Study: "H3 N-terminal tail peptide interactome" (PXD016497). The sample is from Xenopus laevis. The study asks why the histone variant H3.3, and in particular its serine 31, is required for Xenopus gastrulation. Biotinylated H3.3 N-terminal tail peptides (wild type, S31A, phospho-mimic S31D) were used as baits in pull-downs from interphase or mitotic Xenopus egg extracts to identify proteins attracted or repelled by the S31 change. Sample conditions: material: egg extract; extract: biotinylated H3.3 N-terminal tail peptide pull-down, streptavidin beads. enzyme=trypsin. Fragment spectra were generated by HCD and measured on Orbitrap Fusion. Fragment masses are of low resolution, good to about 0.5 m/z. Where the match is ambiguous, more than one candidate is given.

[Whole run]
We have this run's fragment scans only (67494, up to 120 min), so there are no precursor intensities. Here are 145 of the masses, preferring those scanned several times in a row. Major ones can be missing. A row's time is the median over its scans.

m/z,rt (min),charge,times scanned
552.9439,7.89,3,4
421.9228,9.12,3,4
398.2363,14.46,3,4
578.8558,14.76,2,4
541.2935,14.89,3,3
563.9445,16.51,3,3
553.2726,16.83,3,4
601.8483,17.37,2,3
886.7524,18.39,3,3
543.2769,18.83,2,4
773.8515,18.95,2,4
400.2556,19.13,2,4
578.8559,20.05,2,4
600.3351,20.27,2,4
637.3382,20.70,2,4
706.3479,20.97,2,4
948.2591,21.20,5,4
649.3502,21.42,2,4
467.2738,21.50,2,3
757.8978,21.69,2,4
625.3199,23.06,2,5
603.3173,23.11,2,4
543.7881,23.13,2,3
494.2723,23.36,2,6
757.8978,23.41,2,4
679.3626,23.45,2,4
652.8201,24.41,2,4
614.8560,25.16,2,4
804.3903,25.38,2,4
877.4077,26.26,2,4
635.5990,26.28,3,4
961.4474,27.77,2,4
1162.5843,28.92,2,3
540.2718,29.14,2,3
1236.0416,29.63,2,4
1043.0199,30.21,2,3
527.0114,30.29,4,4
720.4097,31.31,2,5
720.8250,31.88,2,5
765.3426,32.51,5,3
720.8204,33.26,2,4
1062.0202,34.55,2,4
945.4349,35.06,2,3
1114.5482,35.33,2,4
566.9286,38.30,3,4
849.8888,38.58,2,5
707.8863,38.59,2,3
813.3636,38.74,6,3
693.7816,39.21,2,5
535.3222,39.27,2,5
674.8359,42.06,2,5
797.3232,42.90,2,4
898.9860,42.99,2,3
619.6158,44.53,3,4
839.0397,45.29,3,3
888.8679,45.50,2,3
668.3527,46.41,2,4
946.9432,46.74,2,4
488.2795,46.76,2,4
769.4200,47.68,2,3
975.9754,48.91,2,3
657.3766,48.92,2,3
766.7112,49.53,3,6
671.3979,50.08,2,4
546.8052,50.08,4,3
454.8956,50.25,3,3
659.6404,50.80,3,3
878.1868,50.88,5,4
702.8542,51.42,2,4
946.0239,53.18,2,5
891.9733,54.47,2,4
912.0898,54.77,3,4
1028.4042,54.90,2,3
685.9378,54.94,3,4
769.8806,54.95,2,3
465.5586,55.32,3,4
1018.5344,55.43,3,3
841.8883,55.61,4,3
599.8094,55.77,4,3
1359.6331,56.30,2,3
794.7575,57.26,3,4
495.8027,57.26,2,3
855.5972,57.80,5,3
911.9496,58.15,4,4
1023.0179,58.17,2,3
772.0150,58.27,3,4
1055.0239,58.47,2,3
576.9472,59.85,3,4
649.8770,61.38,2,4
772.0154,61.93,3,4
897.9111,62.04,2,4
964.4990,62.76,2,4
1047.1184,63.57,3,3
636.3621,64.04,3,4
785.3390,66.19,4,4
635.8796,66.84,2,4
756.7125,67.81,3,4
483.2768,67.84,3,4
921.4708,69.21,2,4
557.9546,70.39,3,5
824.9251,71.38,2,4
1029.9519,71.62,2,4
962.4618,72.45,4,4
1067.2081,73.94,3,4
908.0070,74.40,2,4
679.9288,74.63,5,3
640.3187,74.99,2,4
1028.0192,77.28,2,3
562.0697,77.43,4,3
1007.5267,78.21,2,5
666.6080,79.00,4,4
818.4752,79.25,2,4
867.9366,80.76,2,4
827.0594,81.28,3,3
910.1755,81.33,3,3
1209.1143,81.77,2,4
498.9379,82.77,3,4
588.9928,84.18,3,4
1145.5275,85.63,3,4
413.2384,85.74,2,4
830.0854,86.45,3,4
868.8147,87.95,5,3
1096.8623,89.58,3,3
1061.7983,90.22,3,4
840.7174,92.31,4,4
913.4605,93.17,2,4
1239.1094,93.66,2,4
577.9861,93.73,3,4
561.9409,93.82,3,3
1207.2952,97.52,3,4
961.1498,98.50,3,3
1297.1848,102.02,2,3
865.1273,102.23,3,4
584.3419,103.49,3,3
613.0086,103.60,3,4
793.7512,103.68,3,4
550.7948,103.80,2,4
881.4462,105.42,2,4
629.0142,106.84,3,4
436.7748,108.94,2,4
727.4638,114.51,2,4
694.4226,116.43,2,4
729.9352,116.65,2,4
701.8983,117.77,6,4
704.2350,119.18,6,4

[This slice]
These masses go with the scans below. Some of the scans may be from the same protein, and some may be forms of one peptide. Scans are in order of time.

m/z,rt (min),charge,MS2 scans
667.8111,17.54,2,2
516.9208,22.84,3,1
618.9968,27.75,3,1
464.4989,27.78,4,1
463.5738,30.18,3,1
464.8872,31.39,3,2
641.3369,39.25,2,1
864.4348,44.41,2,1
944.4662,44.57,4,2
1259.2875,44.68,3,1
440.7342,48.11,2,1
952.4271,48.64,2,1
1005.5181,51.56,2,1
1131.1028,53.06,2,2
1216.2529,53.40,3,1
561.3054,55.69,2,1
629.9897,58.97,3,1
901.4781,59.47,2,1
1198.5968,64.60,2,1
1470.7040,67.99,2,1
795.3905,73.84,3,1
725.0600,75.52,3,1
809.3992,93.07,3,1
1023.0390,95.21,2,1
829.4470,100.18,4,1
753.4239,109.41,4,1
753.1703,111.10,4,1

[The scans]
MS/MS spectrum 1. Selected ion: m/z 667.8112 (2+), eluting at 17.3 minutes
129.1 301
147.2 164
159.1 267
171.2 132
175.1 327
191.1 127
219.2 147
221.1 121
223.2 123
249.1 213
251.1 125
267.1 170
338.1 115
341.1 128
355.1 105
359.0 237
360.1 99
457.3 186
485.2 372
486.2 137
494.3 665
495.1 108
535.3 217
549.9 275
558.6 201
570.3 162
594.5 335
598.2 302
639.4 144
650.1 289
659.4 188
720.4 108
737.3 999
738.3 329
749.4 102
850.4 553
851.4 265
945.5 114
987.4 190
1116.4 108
Leading candidate: FAEHISDECKR - 99%
Labelled peaks:
175.1 → y1
191.1 → a2
219.2 → b2
457.3 → a4
485.2 → b4
486.2 → b4 iso1
494.3 → y8 2+
535.3 → y4
549.9 → y9-H2O 2+
570.3 → a5
594.5 → y10 2+
598.2 → b5
737.3 → y6
738.3 → y6 iso1
850.4 → y7
851.4 → y7 iso1
987.4 → y8
1116.4 → y9

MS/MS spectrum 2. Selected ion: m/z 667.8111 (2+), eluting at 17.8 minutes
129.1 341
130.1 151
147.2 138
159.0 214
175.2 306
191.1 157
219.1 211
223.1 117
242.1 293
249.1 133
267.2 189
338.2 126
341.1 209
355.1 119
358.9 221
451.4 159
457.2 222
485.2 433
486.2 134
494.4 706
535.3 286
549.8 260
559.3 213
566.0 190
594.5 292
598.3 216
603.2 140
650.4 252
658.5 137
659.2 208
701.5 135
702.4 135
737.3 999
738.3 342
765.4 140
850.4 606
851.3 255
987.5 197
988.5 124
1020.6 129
Same precursor as scan 1. The peaks in common include scan 1's b5, y1, y4, y6, y7, y8, y8 2+ and y10 2+.
Leading candidate: FAEHISDECKR - 99%
Labelled peaks:
175.2 → y1
191.1 → a2
219.1 → b2
457.2 → a4
485.2 → b4
486.2 → b4 iso1
494.4 → y8 2+
535.3 → y4
594.5 → y10 2+
598.3 → b5
650.4 → y5
737.3 → y6
738.3 → y6 iso1
850.4 → y7
851.3 → y7 iso1
987.5 → y8
988.5 → y8 iso1

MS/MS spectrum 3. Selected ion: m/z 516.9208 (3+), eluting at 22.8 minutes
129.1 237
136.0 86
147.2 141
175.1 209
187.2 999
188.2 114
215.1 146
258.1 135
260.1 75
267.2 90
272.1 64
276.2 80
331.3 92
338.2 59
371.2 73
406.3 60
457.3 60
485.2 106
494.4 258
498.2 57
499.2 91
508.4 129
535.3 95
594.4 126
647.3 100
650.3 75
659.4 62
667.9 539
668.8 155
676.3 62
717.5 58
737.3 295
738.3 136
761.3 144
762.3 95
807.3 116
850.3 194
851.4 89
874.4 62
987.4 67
Relative to scan 1, this peptide measures about 214.13 Da heavier. Recurring here: scan 1's y1, y4, y6, y7, y8, y8 2+ and y10 2+.
Leading candidate: TIFAEHISDECKR - 99%
Labelled peaks:
175.1 → y1
187.2 → a2
215.1 → b2
406.3 → y3
485.2 → y8-H2O 2+
494.4 → y8 2+
535.3 → y4
594.4 → y10 2+
650.3 → y5
667.9 → y11 2+
737.3 → y6
738.3 → y6 iso1
850.3 → y7
851.4 → y7 iso1
987.4 → y8

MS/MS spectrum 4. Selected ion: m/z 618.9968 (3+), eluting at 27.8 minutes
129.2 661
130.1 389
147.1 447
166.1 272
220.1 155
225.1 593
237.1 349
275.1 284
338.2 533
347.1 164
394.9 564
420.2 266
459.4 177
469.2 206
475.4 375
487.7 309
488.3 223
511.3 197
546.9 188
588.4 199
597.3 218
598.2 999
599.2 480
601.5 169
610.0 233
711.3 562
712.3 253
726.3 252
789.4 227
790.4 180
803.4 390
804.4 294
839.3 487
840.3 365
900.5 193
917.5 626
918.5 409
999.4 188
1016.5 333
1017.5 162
Leading candidate: none found

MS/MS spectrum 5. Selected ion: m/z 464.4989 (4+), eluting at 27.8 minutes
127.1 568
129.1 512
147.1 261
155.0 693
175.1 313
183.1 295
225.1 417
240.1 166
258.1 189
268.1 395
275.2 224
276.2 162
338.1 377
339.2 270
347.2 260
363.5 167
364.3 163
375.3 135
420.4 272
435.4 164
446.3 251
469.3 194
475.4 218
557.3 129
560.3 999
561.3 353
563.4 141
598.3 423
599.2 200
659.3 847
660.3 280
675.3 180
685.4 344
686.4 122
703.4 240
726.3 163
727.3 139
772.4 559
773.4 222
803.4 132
Leading candidate: no peptide assigned

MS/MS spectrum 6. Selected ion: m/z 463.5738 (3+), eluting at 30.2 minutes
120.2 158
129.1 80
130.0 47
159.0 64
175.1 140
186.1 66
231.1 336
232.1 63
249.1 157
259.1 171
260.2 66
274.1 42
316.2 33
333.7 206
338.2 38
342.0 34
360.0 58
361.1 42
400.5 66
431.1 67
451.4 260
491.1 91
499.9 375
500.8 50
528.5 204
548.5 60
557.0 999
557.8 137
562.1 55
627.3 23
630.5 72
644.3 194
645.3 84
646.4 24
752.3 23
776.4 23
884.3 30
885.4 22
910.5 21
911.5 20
Leading candidate: EFGGPTRPVSWR - 99%
Labelled peaks:
120.2 → Imm-F
159.0 → Imm-W
175.1 → y1
249.1 → a2
259.1 → b2-H2O
274.1 → y4 2+
316.2 → b3-H2O
333.7 → y8 3+
431.1 → y3-NH3
451.4 → y7 2+
491.1 → y8-H2O 2+ or y8-NH3 2+
499.9 → y8 2+
528.5 → y9 2+
557.0 → y10 2+
627.3 → y5-NH3
630.5 → y11 2+
644.3 → y5
645.3 → y5 iso1

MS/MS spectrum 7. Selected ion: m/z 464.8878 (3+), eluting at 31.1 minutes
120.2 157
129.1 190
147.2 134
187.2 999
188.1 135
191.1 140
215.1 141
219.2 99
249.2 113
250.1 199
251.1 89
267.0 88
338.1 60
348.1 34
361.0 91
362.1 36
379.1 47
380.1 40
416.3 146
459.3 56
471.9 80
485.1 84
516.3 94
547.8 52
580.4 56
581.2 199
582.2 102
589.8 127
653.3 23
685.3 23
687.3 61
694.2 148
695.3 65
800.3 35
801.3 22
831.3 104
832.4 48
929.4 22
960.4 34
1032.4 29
Relative to scan 3, this peptide measures about 156.10 Da lighter. The peaks in common include that scan's b2. Moved by the same mass: scan 3's y3 to 250.1 (y2 here), y4 to 379.1 (y3 here), y6 to 581.2 (y5 here), y7 to 694.2 (y6 here), y8 to 831.3 (y7 here).
Leading candidate: TIFAEHISDECK - 99%
Labelled peaks:
120.2 → Imm-F
129.1 → y1-H2O
147.2 → y1
187.2 → a2
215.1 → b2
250.1 → y2
348.1 → y6 2+
379.1 → y3
416.3 → y7 2+
471.9 → y8-H2O 2+
516.3 → y9 2+
581.2 → y5
582.2 → y5 iso1
589.8 → y10 2+
694.2 → y6
695.3 → y6 iso1
831.3 → y7
832.4 → y7 iso1
960.4 → y8

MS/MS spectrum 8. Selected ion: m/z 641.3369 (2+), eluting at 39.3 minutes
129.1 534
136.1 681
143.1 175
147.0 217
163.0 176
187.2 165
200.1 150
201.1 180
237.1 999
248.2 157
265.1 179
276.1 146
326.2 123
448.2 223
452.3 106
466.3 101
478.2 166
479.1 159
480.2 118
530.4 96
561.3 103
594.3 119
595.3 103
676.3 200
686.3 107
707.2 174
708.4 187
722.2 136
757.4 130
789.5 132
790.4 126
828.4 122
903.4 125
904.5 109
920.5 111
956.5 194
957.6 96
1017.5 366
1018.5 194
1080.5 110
Leading candidate: TYNNLDITVTK - 99%
Labelled peaks:
129.1 → y1-H2O
136.1 → Imm-Y
147.0 → y1
237.1 → a2
248.2 → y2
265.1 → b2
448.2 → y4
452.3 → y8 2+
561.3 → y5
676.3 → y6
789.5 → y7
903.4 → y8
1017.5 → y9
1018.5 → y9 iso1

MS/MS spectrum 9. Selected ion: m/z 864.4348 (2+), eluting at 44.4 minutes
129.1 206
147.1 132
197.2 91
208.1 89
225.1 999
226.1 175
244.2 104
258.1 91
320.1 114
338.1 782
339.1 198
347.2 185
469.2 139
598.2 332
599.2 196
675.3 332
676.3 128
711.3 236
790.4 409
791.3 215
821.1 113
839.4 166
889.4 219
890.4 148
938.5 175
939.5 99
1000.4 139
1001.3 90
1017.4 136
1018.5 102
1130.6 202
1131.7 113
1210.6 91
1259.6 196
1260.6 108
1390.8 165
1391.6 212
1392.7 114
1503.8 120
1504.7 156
Leading candidate: SHLMEIQVN[Deamidated]GGTIAEK - 90%
Labelled peaks:
129.1 → y1-H2O
147.1 → y1
208.1 → b2-NH3
225.1 → b2
258.1 → y2-H2O
320.1 → b3-H2O
338.1 → b3
347.2 → y3
469.2 → b4
598.2 → b5
675.3 → y7
676.3 → y7 iso1
711.3 → b6
790.4 → y8
791.3 → y8 iso1
821.1 → y15 2+
839.4 → b7
889.4 → y9
890.4 → y9 iso1
938.5 → b8
939.5 → b8 iso1
1000.4 → y10-NH3
1001.3 → y10-NH3 iso1
1017.4 → y10
1018.5 → y10 iso1
1130.6 → y11
1131.7 → y11 iso1
1259.6 → y12
1260.6 → y12 iso1
1390.8 → y13
1503.8 → y14

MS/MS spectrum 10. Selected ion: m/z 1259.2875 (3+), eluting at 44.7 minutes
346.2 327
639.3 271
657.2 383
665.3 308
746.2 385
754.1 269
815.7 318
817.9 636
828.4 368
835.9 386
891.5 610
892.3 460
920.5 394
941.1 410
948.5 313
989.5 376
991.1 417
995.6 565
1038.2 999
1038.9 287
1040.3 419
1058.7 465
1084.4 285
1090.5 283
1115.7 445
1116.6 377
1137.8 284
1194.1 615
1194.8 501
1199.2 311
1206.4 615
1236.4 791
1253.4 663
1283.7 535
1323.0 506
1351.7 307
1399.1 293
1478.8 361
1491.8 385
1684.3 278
Leading candidate: LIAASSRPNQPNAEGQFVVLSSSQSEESDVGEEGKK as its M+1 isotope - 90%
Labelled peaks:
665.3 → y19 3+
746.2 → y7
754.1 → b15 2+
817.9 → b16 2+
891.5 → b17 2+
941.1 → b18 2+
948.5 → y9
1038.9 → b20-NH3 2+
1090.5 → b21 2+
1206.4 → y11

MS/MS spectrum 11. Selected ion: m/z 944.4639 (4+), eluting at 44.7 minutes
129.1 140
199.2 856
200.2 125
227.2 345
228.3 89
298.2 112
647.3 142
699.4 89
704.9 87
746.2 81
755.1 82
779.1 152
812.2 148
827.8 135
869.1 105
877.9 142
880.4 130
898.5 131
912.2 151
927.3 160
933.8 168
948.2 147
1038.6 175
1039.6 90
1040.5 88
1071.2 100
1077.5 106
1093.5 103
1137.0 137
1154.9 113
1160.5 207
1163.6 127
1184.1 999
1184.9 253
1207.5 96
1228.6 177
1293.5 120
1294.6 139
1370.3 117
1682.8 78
Leading candidate: LIAASSRPNQPNAEGQFVVLSSSQSEESDVGEEGKK - 90%
Labelled peaks:
129.1 → y1-H2O or y2-H2O 2+
199.2 → a2
227.2 → b2
298.2 → b3
647.3 → y6
699.4 → b7
755.1 → y14 2+
898.5 → y17 2+
948.2 → y18 2+
1038.6 → b10
1039.6 → b10 iso1
1071.2 → y20 2+
1077.5 → y10
1163.6 → y22 2+
1184.1 → y34 3+
1293.5 → y12
1682.8 → y16

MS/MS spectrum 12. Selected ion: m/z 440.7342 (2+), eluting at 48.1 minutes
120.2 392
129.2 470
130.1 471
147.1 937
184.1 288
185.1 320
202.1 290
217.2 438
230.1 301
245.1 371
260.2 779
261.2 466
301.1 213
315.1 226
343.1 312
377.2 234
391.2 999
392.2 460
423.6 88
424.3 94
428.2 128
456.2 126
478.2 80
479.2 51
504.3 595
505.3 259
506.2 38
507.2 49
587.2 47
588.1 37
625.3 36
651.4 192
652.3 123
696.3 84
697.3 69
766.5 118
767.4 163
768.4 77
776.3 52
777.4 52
Leading candidate: NDFIMLK - 90%; alternatively NDFIMIK - 5%
The I/L forms fit the peaks equally well.
Labelled peaks under the best match:
120.2 → Imm-F
129.2 → y1-H2O
147.1 → y1
202.1 → a2
230.1 → b2
260.2 → y2
377.2 → b3
391.2 → y3
504.3 → y4
505.3 → y4 iso1
651.4 → y5
766.5 → y6

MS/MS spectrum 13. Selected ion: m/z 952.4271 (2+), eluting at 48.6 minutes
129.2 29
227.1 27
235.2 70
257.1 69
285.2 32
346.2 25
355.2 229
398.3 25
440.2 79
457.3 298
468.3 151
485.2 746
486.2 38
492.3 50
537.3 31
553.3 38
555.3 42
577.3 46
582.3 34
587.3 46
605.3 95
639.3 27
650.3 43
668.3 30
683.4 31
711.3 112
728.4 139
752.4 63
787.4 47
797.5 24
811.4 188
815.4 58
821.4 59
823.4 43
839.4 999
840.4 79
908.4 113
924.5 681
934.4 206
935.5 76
Leading candidate: no confident match

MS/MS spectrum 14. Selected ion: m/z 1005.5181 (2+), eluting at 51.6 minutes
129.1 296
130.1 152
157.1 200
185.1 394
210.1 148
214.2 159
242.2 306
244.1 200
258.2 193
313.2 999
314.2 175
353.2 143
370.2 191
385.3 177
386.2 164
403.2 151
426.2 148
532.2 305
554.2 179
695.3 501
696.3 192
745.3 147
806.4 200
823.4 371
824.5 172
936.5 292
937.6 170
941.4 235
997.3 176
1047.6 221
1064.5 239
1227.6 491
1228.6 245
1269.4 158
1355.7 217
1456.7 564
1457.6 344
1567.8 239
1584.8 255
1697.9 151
Leading candidate: ALQIQTQYQLQYEQQK - 99%
Labelled peaks:
129.1 → y1-H2O
157.1 → a2
185.1 → b2
258.2 → y2-NH3
313.2 → b3
403.2 → y3
426.2 → b4
532.2 → y4
554.2 → b5
695.3 → y5
696.3 → y5 iso1
806.4 → y6-NH3
823.4 → y6
824.5 → y6 iso1
936.5 → y7
937.6 → y7 iso1
997.3 → prec-NH3 2+
1047.6 → y8-NH3
1064.5 → y8
1227.6 → y9
1228.6 → y9 iso1
1355.7 → y10
1456.7 → y11
1457.6 → y11 iso1
1567.8 → y12-NH3
1584.8 → y12
1697.9 → y13

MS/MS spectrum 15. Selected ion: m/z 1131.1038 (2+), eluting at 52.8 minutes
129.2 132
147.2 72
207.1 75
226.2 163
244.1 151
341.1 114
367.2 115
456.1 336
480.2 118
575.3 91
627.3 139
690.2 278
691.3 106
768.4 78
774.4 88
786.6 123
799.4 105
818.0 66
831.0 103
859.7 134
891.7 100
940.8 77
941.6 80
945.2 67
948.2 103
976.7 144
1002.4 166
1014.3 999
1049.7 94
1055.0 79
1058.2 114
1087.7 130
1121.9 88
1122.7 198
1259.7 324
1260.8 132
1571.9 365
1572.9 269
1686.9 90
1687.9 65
Leading candidate: SFPKDDPSKPIHLTAFLGYK - 99%
Labelled peaks:
129.2 → y1-H2O
147.2 → y1
207.1 → a2
367.2 → y3
480.2 → y4
575.3 → b5
627.3 → y5
690.2 → b6
691.3 → b6 iso1
786.6 → y14 2+
799.4 → y7
818.0 → b15 2+
948.2 → b17 2+
976.7 → b18 2+
1002.4 → b9
1014.3 → y18 2+
1049.7 → y9
1058.2 → b19 2+
1087.7 → y19 2+
1121.9 → prec-H2O 2+
1259.7 → y11
1260.8 → y11 iso1
1571.9 → y14
1572.9 → y14 iso1
1686.9 → y15
1687.9 → y15 iso1

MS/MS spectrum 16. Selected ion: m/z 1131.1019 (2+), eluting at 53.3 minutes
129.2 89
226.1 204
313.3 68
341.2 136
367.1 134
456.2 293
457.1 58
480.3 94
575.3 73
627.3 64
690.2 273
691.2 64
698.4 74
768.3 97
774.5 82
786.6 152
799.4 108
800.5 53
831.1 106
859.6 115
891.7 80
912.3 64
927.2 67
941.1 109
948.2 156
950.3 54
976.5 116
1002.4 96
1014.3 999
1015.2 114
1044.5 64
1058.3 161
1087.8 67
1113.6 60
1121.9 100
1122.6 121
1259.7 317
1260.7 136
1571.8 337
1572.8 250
The same precursor as scan 15. The peaks in common include that scan's y4, y5, y7, y11, y14, y14 2+, y18 2+ and y19 2+.
Leading candidate: SFPKDDPSKPIHLTAFLGYK - 99%
Labelled peaks:
367.1 → y3
480.3 → y4
575.3 → b5
627.3 → y5
690.2 → b6
691.2 → b6 iso1
698.4 → y6
786.6 → y14 2+
799.4 → y7
800.5 → y7 iso1
891.7 → b16 2+
912.3 → y8
948.2 → b17 2+
976.5 → b18 2+
1002.4 → b9
1014.3 → y18 2+
1058.3 → b19 2+
1087.8 → y19 2+
1121.9 → prec-H2O 2+
1259.7 → y11
1260.7 → y11 iso1
1571.8 → y14
1572.8 → y14 iso1

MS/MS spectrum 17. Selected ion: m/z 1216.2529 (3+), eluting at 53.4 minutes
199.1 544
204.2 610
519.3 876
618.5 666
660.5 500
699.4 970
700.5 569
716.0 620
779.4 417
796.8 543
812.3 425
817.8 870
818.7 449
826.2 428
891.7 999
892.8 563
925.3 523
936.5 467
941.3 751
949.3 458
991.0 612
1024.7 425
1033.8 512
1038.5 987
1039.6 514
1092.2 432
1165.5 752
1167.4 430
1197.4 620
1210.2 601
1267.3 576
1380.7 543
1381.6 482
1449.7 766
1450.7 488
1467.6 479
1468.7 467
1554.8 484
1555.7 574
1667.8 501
Against scan 11, this peptide measures about 128.09 Da lighter. Shared peaks include scan 11's b7 and b10. Moved by the same mass: scan 11's y6 to 519.3 (y5 here), y10 to 949.3 (y9 here), y12 to 1165.5 (y11 here), y16 to 1554.8 (y15 here).
Leading candidate: LIAASSRPNQPNAEGQFVVLSSSQSEESDVGEEGK - 99%
Labelled peaks:
199.1 → a2
204.2 → y2
519.3 → y5
618.5 → y6
699.4 → b7
700.5 → b7 iso1
891.7 → b17 2+
941.3 → b18 2+
949.3 → y9
1038.5 → b10
1039.6 → b10 iso1
1165.5 → y11
1380.7 → y13
1381.6 → y13 iso1
1449.7 → b14
1450.7 → b14 iso1
1467.6 → y14
1468.7 → y14 iso1
1554.8 → y15
1667.8 → y16

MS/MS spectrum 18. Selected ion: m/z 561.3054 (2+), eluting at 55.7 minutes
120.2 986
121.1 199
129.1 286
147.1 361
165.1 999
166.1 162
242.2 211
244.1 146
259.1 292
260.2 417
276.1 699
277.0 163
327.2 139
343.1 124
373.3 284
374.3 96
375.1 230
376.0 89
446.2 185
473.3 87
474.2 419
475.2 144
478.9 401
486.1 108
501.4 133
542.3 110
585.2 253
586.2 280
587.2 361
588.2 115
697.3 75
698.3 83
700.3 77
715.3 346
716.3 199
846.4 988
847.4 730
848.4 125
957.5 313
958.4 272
Leading candidate: SWVFKTPEK - 40%; alternatively MQILVDQFK - 20%; alternatively something else - 40%
The fragments do not clearly separate these candidates.
Labelled peaks under the best match:
120.2 → Imm-F
129.1 → y1-H2O
147.1 → y1
259.1 → y2-NH3
276.1 → y2
373.3 → y3 or b3
375.1 → y6 2+ or b6 2+
474.2 → y4
475.2 → y4 iso1
846.4 → b7
957.5 → b8-H2O

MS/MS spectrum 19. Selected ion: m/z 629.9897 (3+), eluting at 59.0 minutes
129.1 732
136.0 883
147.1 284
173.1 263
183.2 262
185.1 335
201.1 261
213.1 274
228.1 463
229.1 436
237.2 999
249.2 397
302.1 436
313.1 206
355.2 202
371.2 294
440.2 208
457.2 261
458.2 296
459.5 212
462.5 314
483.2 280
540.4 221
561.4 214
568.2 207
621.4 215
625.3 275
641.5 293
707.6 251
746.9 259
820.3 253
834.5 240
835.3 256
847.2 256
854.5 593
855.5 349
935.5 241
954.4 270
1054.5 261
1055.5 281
Leading candidate: TYNNLDITVTQALEHR - 90%
Labelled peaks:
136.0 → Imm-Y
237.2 → a2
459.5 → b8-H2O 2+
568.2 → b10 2+
625.3 → y5
834.5 → b7
854.5 → y7
855.5 → y7 iso1
935.5 → b8
1054.5 → y9

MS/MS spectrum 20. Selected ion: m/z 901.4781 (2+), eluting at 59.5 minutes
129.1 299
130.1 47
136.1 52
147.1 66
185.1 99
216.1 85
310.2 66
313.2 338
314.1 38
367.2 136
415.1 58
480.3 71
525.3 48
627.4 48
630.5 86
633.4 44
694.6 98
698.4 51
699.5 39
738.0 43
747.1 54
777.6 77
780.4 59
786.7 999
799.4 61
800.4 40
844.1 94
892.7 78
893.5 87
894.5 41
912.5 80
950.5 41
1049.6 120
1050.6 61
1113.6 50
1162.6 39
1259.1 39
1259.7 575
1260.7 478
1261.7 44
Against scan 16, the neutral mass is about 459.25 Da lighter. Recurring here: that scan's y3, y4, y5, y6, y7, y8, y11 and y14 2+.
Leading candidate: DDPSKPIHLTAFLGYK - 99%
Labelled peaks:
129.1 → y1-H2O
136.1 → Imm-Y
147.1 → y1
367.2 → y3
415.1 → b4
480.3 → y4
627.4 → y5
630.5 → y11 2+
694.6 → y12 2+
698.4 → y6
777.6 → y14-H2O 2+
786.7 → y14 2+
799.4 → y7
800.4 → y7 iso1
844.1 → y15 2+
912.5 → y8
1049.6 → y9
1050.6 → y9 iso1
1162.6 → y10
1259.7 → y11
1260.7 → y11 iso1

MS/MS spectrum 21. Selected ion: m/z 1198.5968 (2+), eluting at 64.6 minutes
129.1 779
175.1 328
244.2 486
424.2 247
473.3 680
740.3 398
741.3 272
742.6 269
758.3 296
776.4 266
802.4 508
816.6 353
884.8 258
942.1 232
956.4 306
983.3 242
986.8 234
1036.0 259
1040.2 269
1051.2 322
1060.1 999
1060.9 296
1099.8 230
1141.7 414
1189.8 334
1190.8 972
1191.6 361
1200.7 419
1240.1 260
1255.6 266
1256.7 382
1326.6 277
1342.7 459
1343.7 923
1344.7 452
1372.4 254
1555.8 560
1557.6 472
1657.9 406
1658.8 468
Leading candidate: YDFGKETNVSLNNLNVDQVAR - 90%
Labelled peaks:
175.1 → y1
473.3 → y4
740.3 → b6
1189.8 → prec-H2O 2+
1255.6 → y11
1342.7 → y12
1555.8 → y14

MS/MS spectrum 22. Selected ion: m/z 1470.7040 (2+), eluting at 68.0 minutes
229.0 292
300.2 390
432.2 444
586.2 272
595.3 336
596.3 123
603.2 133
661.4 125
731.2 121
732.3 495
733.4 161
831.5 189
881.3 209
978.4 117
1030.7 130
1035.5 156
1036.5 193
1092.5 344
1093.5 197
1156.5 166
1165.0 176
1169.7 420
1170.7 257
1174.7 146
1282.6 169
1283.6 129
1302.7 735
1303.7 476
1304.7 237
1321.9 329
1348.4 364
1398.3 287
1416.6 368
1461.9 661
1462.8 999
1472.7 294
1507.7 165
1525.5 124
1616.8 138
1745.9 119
Leading candidate: NNASTDYDLSDKSINPLGGFVHYGEVK - 99%
Labelled peaks:
229.0 → b2
300.2 → b3
432.2 → y4
586.2 → b6-NH3
595.3 → y5
596.3 → y5 iso1
603.2 → b6
732.3 → y6
733.4 → y6 iso1
831.5 → y7
881.3 → b8
978.4 → y8
1030.7 → y19 2+
1035.5 → y9
1092.5 → y10
1093.5 → y10 iso1
1169.7 → y21 2+
1302.7 → y12
1303.7 → y12 iso1
1348.4 → b25 2+
1416.6 → y13
1461.9 → prec-H2O 2+
1507.7 → b14-NH3
1616.8 → y15

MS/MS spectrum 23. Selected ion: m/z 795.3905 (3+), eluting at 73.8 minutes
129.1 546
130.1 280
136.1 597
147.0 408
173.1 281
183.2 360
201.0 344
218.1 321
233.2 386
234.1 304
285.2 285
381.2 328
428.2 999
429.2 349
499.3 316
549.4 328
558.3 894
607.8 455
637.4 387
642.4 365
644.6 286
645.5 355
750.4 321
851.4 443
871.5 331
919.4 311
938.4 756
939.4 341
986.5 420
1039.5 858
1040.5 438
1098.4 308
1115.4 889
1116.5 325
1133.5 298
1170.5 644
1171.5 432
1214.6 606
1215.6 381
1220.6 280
Leading candidate: QRFPLGGDDEVMTSTLQQFSK - 99%
Labelled peaks:
129.1 → y1-H2O
147.0 → y1
234.1 → y2
285.2 → b2
381.2 → y3
558.3 → b10 2+
607.8 → b11 2+
637.4 → y5
642.4 → b5
750.4 → y6
851.4 → y7
871.5 → b8 or y16 2+
938.4 → y8 or b17 2+
986.5 → b9
1039.5 → y9
1040.5 → y9 iso1
1115.4 → b10
1116.5 → b10 iso1
1170.5 → y10
1171.5 → y10 iso1
1214.6 → b11
1215.6 → b11 iso1

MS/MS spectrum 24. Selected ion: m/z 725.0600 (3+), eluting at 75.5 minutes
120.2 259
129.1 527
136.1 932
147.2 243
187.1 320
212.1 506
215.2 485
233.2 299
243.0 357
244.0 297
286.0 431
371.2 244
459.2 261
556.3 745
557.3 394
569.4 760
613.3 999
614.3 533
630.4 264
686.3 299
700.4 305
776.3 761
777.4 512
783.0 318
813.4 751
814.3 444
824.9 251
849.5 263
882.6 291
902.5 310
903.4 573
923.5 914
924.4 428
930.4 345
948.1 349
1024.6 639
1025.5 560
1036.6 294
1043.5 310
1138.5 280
Leading candidate: KSLQGADLPNLLFYGPPGTGK - 99%
Labelled peaks:
120.2 → Imm-F
129.1 → y1-H2O
136.1 → Imm-Y
147.2 → y1
459.2 → y5
556.3 → y6
569.4 → b11 2+
613.3 → y7
614.3 → y7 iso1
700.4 → b7
776.3 → y8
813.4 → b8
814.3 → b8 iso1
923.5 → y9
924.4 → y9 iso1
1024.6 → b10
1036.6 → y10

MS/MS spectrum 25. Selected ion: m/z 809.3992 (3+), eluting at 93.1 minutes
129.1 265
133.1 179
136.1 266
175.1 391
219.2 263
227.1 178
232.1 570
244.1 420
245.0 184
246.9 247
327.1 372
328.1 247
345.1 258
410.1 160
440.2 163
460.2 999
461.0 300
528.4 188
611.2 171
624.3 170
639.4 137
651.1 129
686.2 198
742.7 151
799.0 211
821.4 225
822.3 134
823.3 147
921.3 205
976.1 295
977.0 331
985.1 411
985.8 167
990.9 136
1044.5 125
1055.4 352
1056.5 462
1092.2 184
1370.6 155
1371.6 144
Leading candidate: DQTIQDELLSDLPHGPLSEYR - 99%
Labelled peaks:
136.1 → Imm-Y
175.1 → y1
227.1 → b2-NH3
244.1 → b2
327.1 → b3-H2O
345.1 → b3
440.2 → b4-H2O
528.4 → y9 2+
686.2 → b12 2+ or y12 2+
742.7 → y13 2+
799.0 → y14 2+
821.4 → y7
822.3 → y7 iso1
823.3 → b15-NH3 2+ or b15-H2O 2+
921.3 → y16 2+
976.1 → y17-H2O 2+
985.1 → y17 2+
1055.4 → y9
1056.5 → b9
1092.2 → y19 2+
1370.6 → y12

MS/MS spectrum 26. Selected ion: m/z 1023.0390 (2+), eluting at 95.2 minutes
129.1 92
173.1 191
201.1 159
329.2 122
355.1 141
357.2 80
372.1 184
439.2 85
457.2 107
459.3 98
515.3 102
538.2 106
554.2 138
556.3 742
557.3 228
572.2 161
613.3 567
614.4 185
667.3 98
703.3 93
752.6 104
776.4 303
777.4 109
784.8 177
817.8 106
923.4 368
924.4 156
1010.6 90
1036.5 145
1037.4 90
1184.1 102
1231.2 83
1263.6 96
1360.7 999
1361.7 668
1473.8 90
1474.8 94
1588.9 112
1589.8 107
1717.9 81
Relative to scan 24, the neutral mass is about 128.09 Da lighter. Recurring here: that scan's y5, y6, y7, y8, y9 and y10. Moved by the same mass: scan 24's b7 to 572.2 (b6 here).
Leading candidate: SLQGADLPNLLFYGPPGTGK - 99%
Labelled peaks:
129.1 → y1-H2O
173.1 → a2
201.1 → b2
329.2 → b3
439.2 → b5-H2O
457.2 → b5
459.3 → y5
538.2 → y6-H2O
554.2 → b6-H2O
556.3 → y6
557.3 → y6 iso1
572.2 → b6
613.3 → y7
614.4 → y7 iso1
667.3 → b7-H2O
776.4 → y8
777.4 → y8 iso1
923.4 → y9
924.4 → y9 iso1
1036.5 → y10
1037.4 → y10 iso1
1263.6 → y12
1360.7 → y13
1361.7 → y13 iso1
1473.8 → y14
1474.8 → y14 iso1
1588.9 → y15
1589.8 → y15 iso1

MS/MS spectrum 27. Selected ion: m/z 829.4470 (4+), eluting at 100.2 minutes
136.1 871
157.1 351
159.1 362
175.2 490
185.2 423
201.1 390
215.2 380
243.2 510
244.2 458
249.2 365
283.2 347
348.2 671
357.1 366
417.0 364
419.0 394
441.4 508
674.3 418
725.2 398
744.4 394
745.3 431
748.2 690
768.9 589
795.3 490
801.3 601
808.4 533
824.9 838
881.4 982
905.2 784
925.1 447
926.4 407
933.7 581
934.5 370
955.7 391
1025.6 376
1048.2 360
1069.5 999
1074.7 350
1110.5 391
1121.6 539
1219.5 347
Leading candidate: LENFVKDLINNGHAATQLVNQLHDVILER as its M+1 isotope - 85%; alternatively something else - 15%
Labelled peaks:
157.1 → y1-H2O
175.2 → y1
215.2 → a2
243.2 → b2
357.1 → b3
441.4 → y7 2+
744.4 → y6
748.2 → y20 3+ or b13 2+
824.9 → prec-H2O 4+
881.4 → y7
933.7 → b17 2+
1121.6 → y20 2+

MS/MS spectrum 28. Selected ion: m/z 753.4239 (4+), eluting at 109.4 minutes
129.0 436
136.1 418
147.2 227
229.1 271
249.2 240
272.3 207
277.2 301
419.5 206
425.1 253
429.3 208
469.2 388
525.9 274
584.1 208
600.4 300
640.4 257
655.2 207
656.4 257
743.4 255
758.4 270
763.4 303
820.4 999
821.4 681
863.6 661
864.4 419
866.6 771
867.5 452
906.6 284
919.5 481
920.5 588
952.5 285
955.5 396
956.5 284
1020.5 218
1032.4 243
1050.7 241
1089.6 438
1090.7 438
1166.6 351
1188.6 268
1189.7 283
Leading candidate: KEVVEAVTVVETPPMVIVGIVGYVQTPR as its M+1 isotope - 90%
Labelled peaks:
136.1 → Imm-Y
229.1 → b4 2+
272.3 → y2
600.4 → y5
656.4 → b6
763.4 → y6
820.4 → y7
821.4 → y7 iso1
863.6 → y16 2+
919.5 → y8
955.5 → b9
956.5 → b9 iso1
1089.6 → y10
1166.6 → b11-NH3
1188.6 → y11

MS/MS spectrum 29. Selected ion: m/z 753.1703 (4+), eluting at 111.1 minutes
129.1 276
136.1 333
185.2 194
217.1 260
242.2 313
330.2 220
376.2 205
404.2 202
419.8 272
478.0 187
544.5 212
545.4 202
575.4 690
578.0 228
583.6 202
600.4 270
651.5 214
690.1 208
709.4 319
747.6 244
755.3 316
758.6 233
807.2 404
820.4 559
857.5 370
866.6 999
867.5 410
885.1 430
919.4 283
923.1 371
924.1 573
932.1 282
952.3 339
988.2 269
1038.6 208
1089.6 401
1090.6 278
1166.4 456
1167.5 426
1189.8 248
Leading candidate: KEVVEAVTVVETPPMVIVGIVGYVQTPR - 90%
Labelled peaks:
136.1 → Imm-Y
419.8 → b8-H2O 2+
600.4 → y5
651.5 → y12 2+
755.3 → b7
820.4 → y7
919.4 → y8
1089.6 → y10
1090.6 → y10 iso1

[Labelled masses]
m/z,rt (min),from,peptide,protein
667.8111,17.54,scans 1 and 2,FAEHISDECKR,rpl3.L
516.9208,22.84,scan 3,TIFAEHISDECKR,rpl3.L
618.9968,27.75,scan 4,no label,-
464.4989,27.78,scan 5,no label,-
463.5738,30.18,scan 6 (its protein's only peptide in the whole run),EFGGPTRPVSWR,dctn1.L (rests on one peptide)
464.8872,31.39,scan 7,TIFAEHISDECK,rpl3.L
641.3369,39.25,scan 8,TYNNLDITVTK,a variant or close relative of prkag2.S
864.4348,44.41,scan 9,SHLMEIQVN[Deamidated]GGTIAEK,rpl3.L
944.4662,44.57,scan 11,LIAASSRPNQPNAEGQFVVLSSSQSEESDVGEEGKK,appl1.L
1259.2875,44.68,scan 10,LIAASSRPNQPNAEGQFVVLSSSQSEESDVGEEGKK as its M+1 isotope,appl1.L
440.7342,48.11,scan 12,NDFIMLK,rpl3.L
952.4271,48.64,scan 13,no label,-
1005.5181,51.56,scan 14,ALQIQTQYQLQYEQQK,sas6
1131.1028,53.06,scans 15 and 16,SFPKDDPSKPIHLTAFLGYK,rpl3.L
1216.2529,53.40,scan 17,LIAASSRPNQPNAEGQFVVLSSSQSEESDVGEEGK,appl1.L
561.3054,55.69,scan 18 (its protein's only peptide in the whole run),SWVFKTPEK (only a guess),"casp8ap2.L, if the peptide is right (rests on one peptide)"
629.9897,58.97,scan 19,TYNNLDITVTQALEHR,prkag2.S
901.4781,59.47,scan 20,DDPSKPIHLTAFLGYK,rpl3.L
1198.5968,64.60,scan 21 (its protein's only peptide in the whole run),YDFGKETNVSLNNLNVDQVAR,ndufa2.L (rests on one peptide)
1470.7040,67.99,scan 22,NNASTDYDLSDKSINPLGGFVHYGEVK,rpl3.L
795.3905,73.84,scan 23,QRFPLGGDDEVMTSTLQQFSK,appl1.L
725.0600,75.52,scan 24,KSLQGADLPNLLFYGPPGTGK,rfc4.L
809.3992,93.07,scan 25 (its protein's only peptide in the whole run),DQTIQDELLSDLPHGPLSEYR,acox3.L (rests on one peptide)
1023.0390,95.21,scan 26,SLQGADLPNLLFYGPPGTGK,rfc4.L
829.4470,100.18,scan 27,LENFVKDLINNGHAATQLVNQLHDVILER as its M+1 isotope,rfc4.L
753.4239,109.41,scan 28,KEVVEAVTVVETPPMVIVGIVGYVQTPR as its M+1 isotope,rpl3.L
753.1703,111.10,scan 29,KEVVEAVTVVETPPMVIVGIVGYVQTPR,rpl3.L

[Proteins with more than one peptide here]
- Scans 1, 2, 3, 7, 9, 12, 15, 16, 20, 22, 28 and 29: 9 peptides of Large ribosomal subunit protein uL3 (rpl3.L, Q7ZYR1). These scans cover residues 31-50, 70-97, 104-116, 178-193 and 301-334 of its 403 residues.
- Scans 8 and 19: 2 peptides of MGC68503 protein (prkag2.S, Q6PA60) or of its close relatives.
- Scans 10, 11, 17 and 23: 3 peptides of DCC-interacting protein 13-alpha (appl1.L, Q6P9I3). These scans cover residues 71-91 and 666-701 of its 708 residues.
- Scans 24, 26 and 27: 3 peptides of Replication factor C subunit 4 (rfc4.L, Q76LD2). These scans cover residues 63-83 and 288-316 of its 363 residues.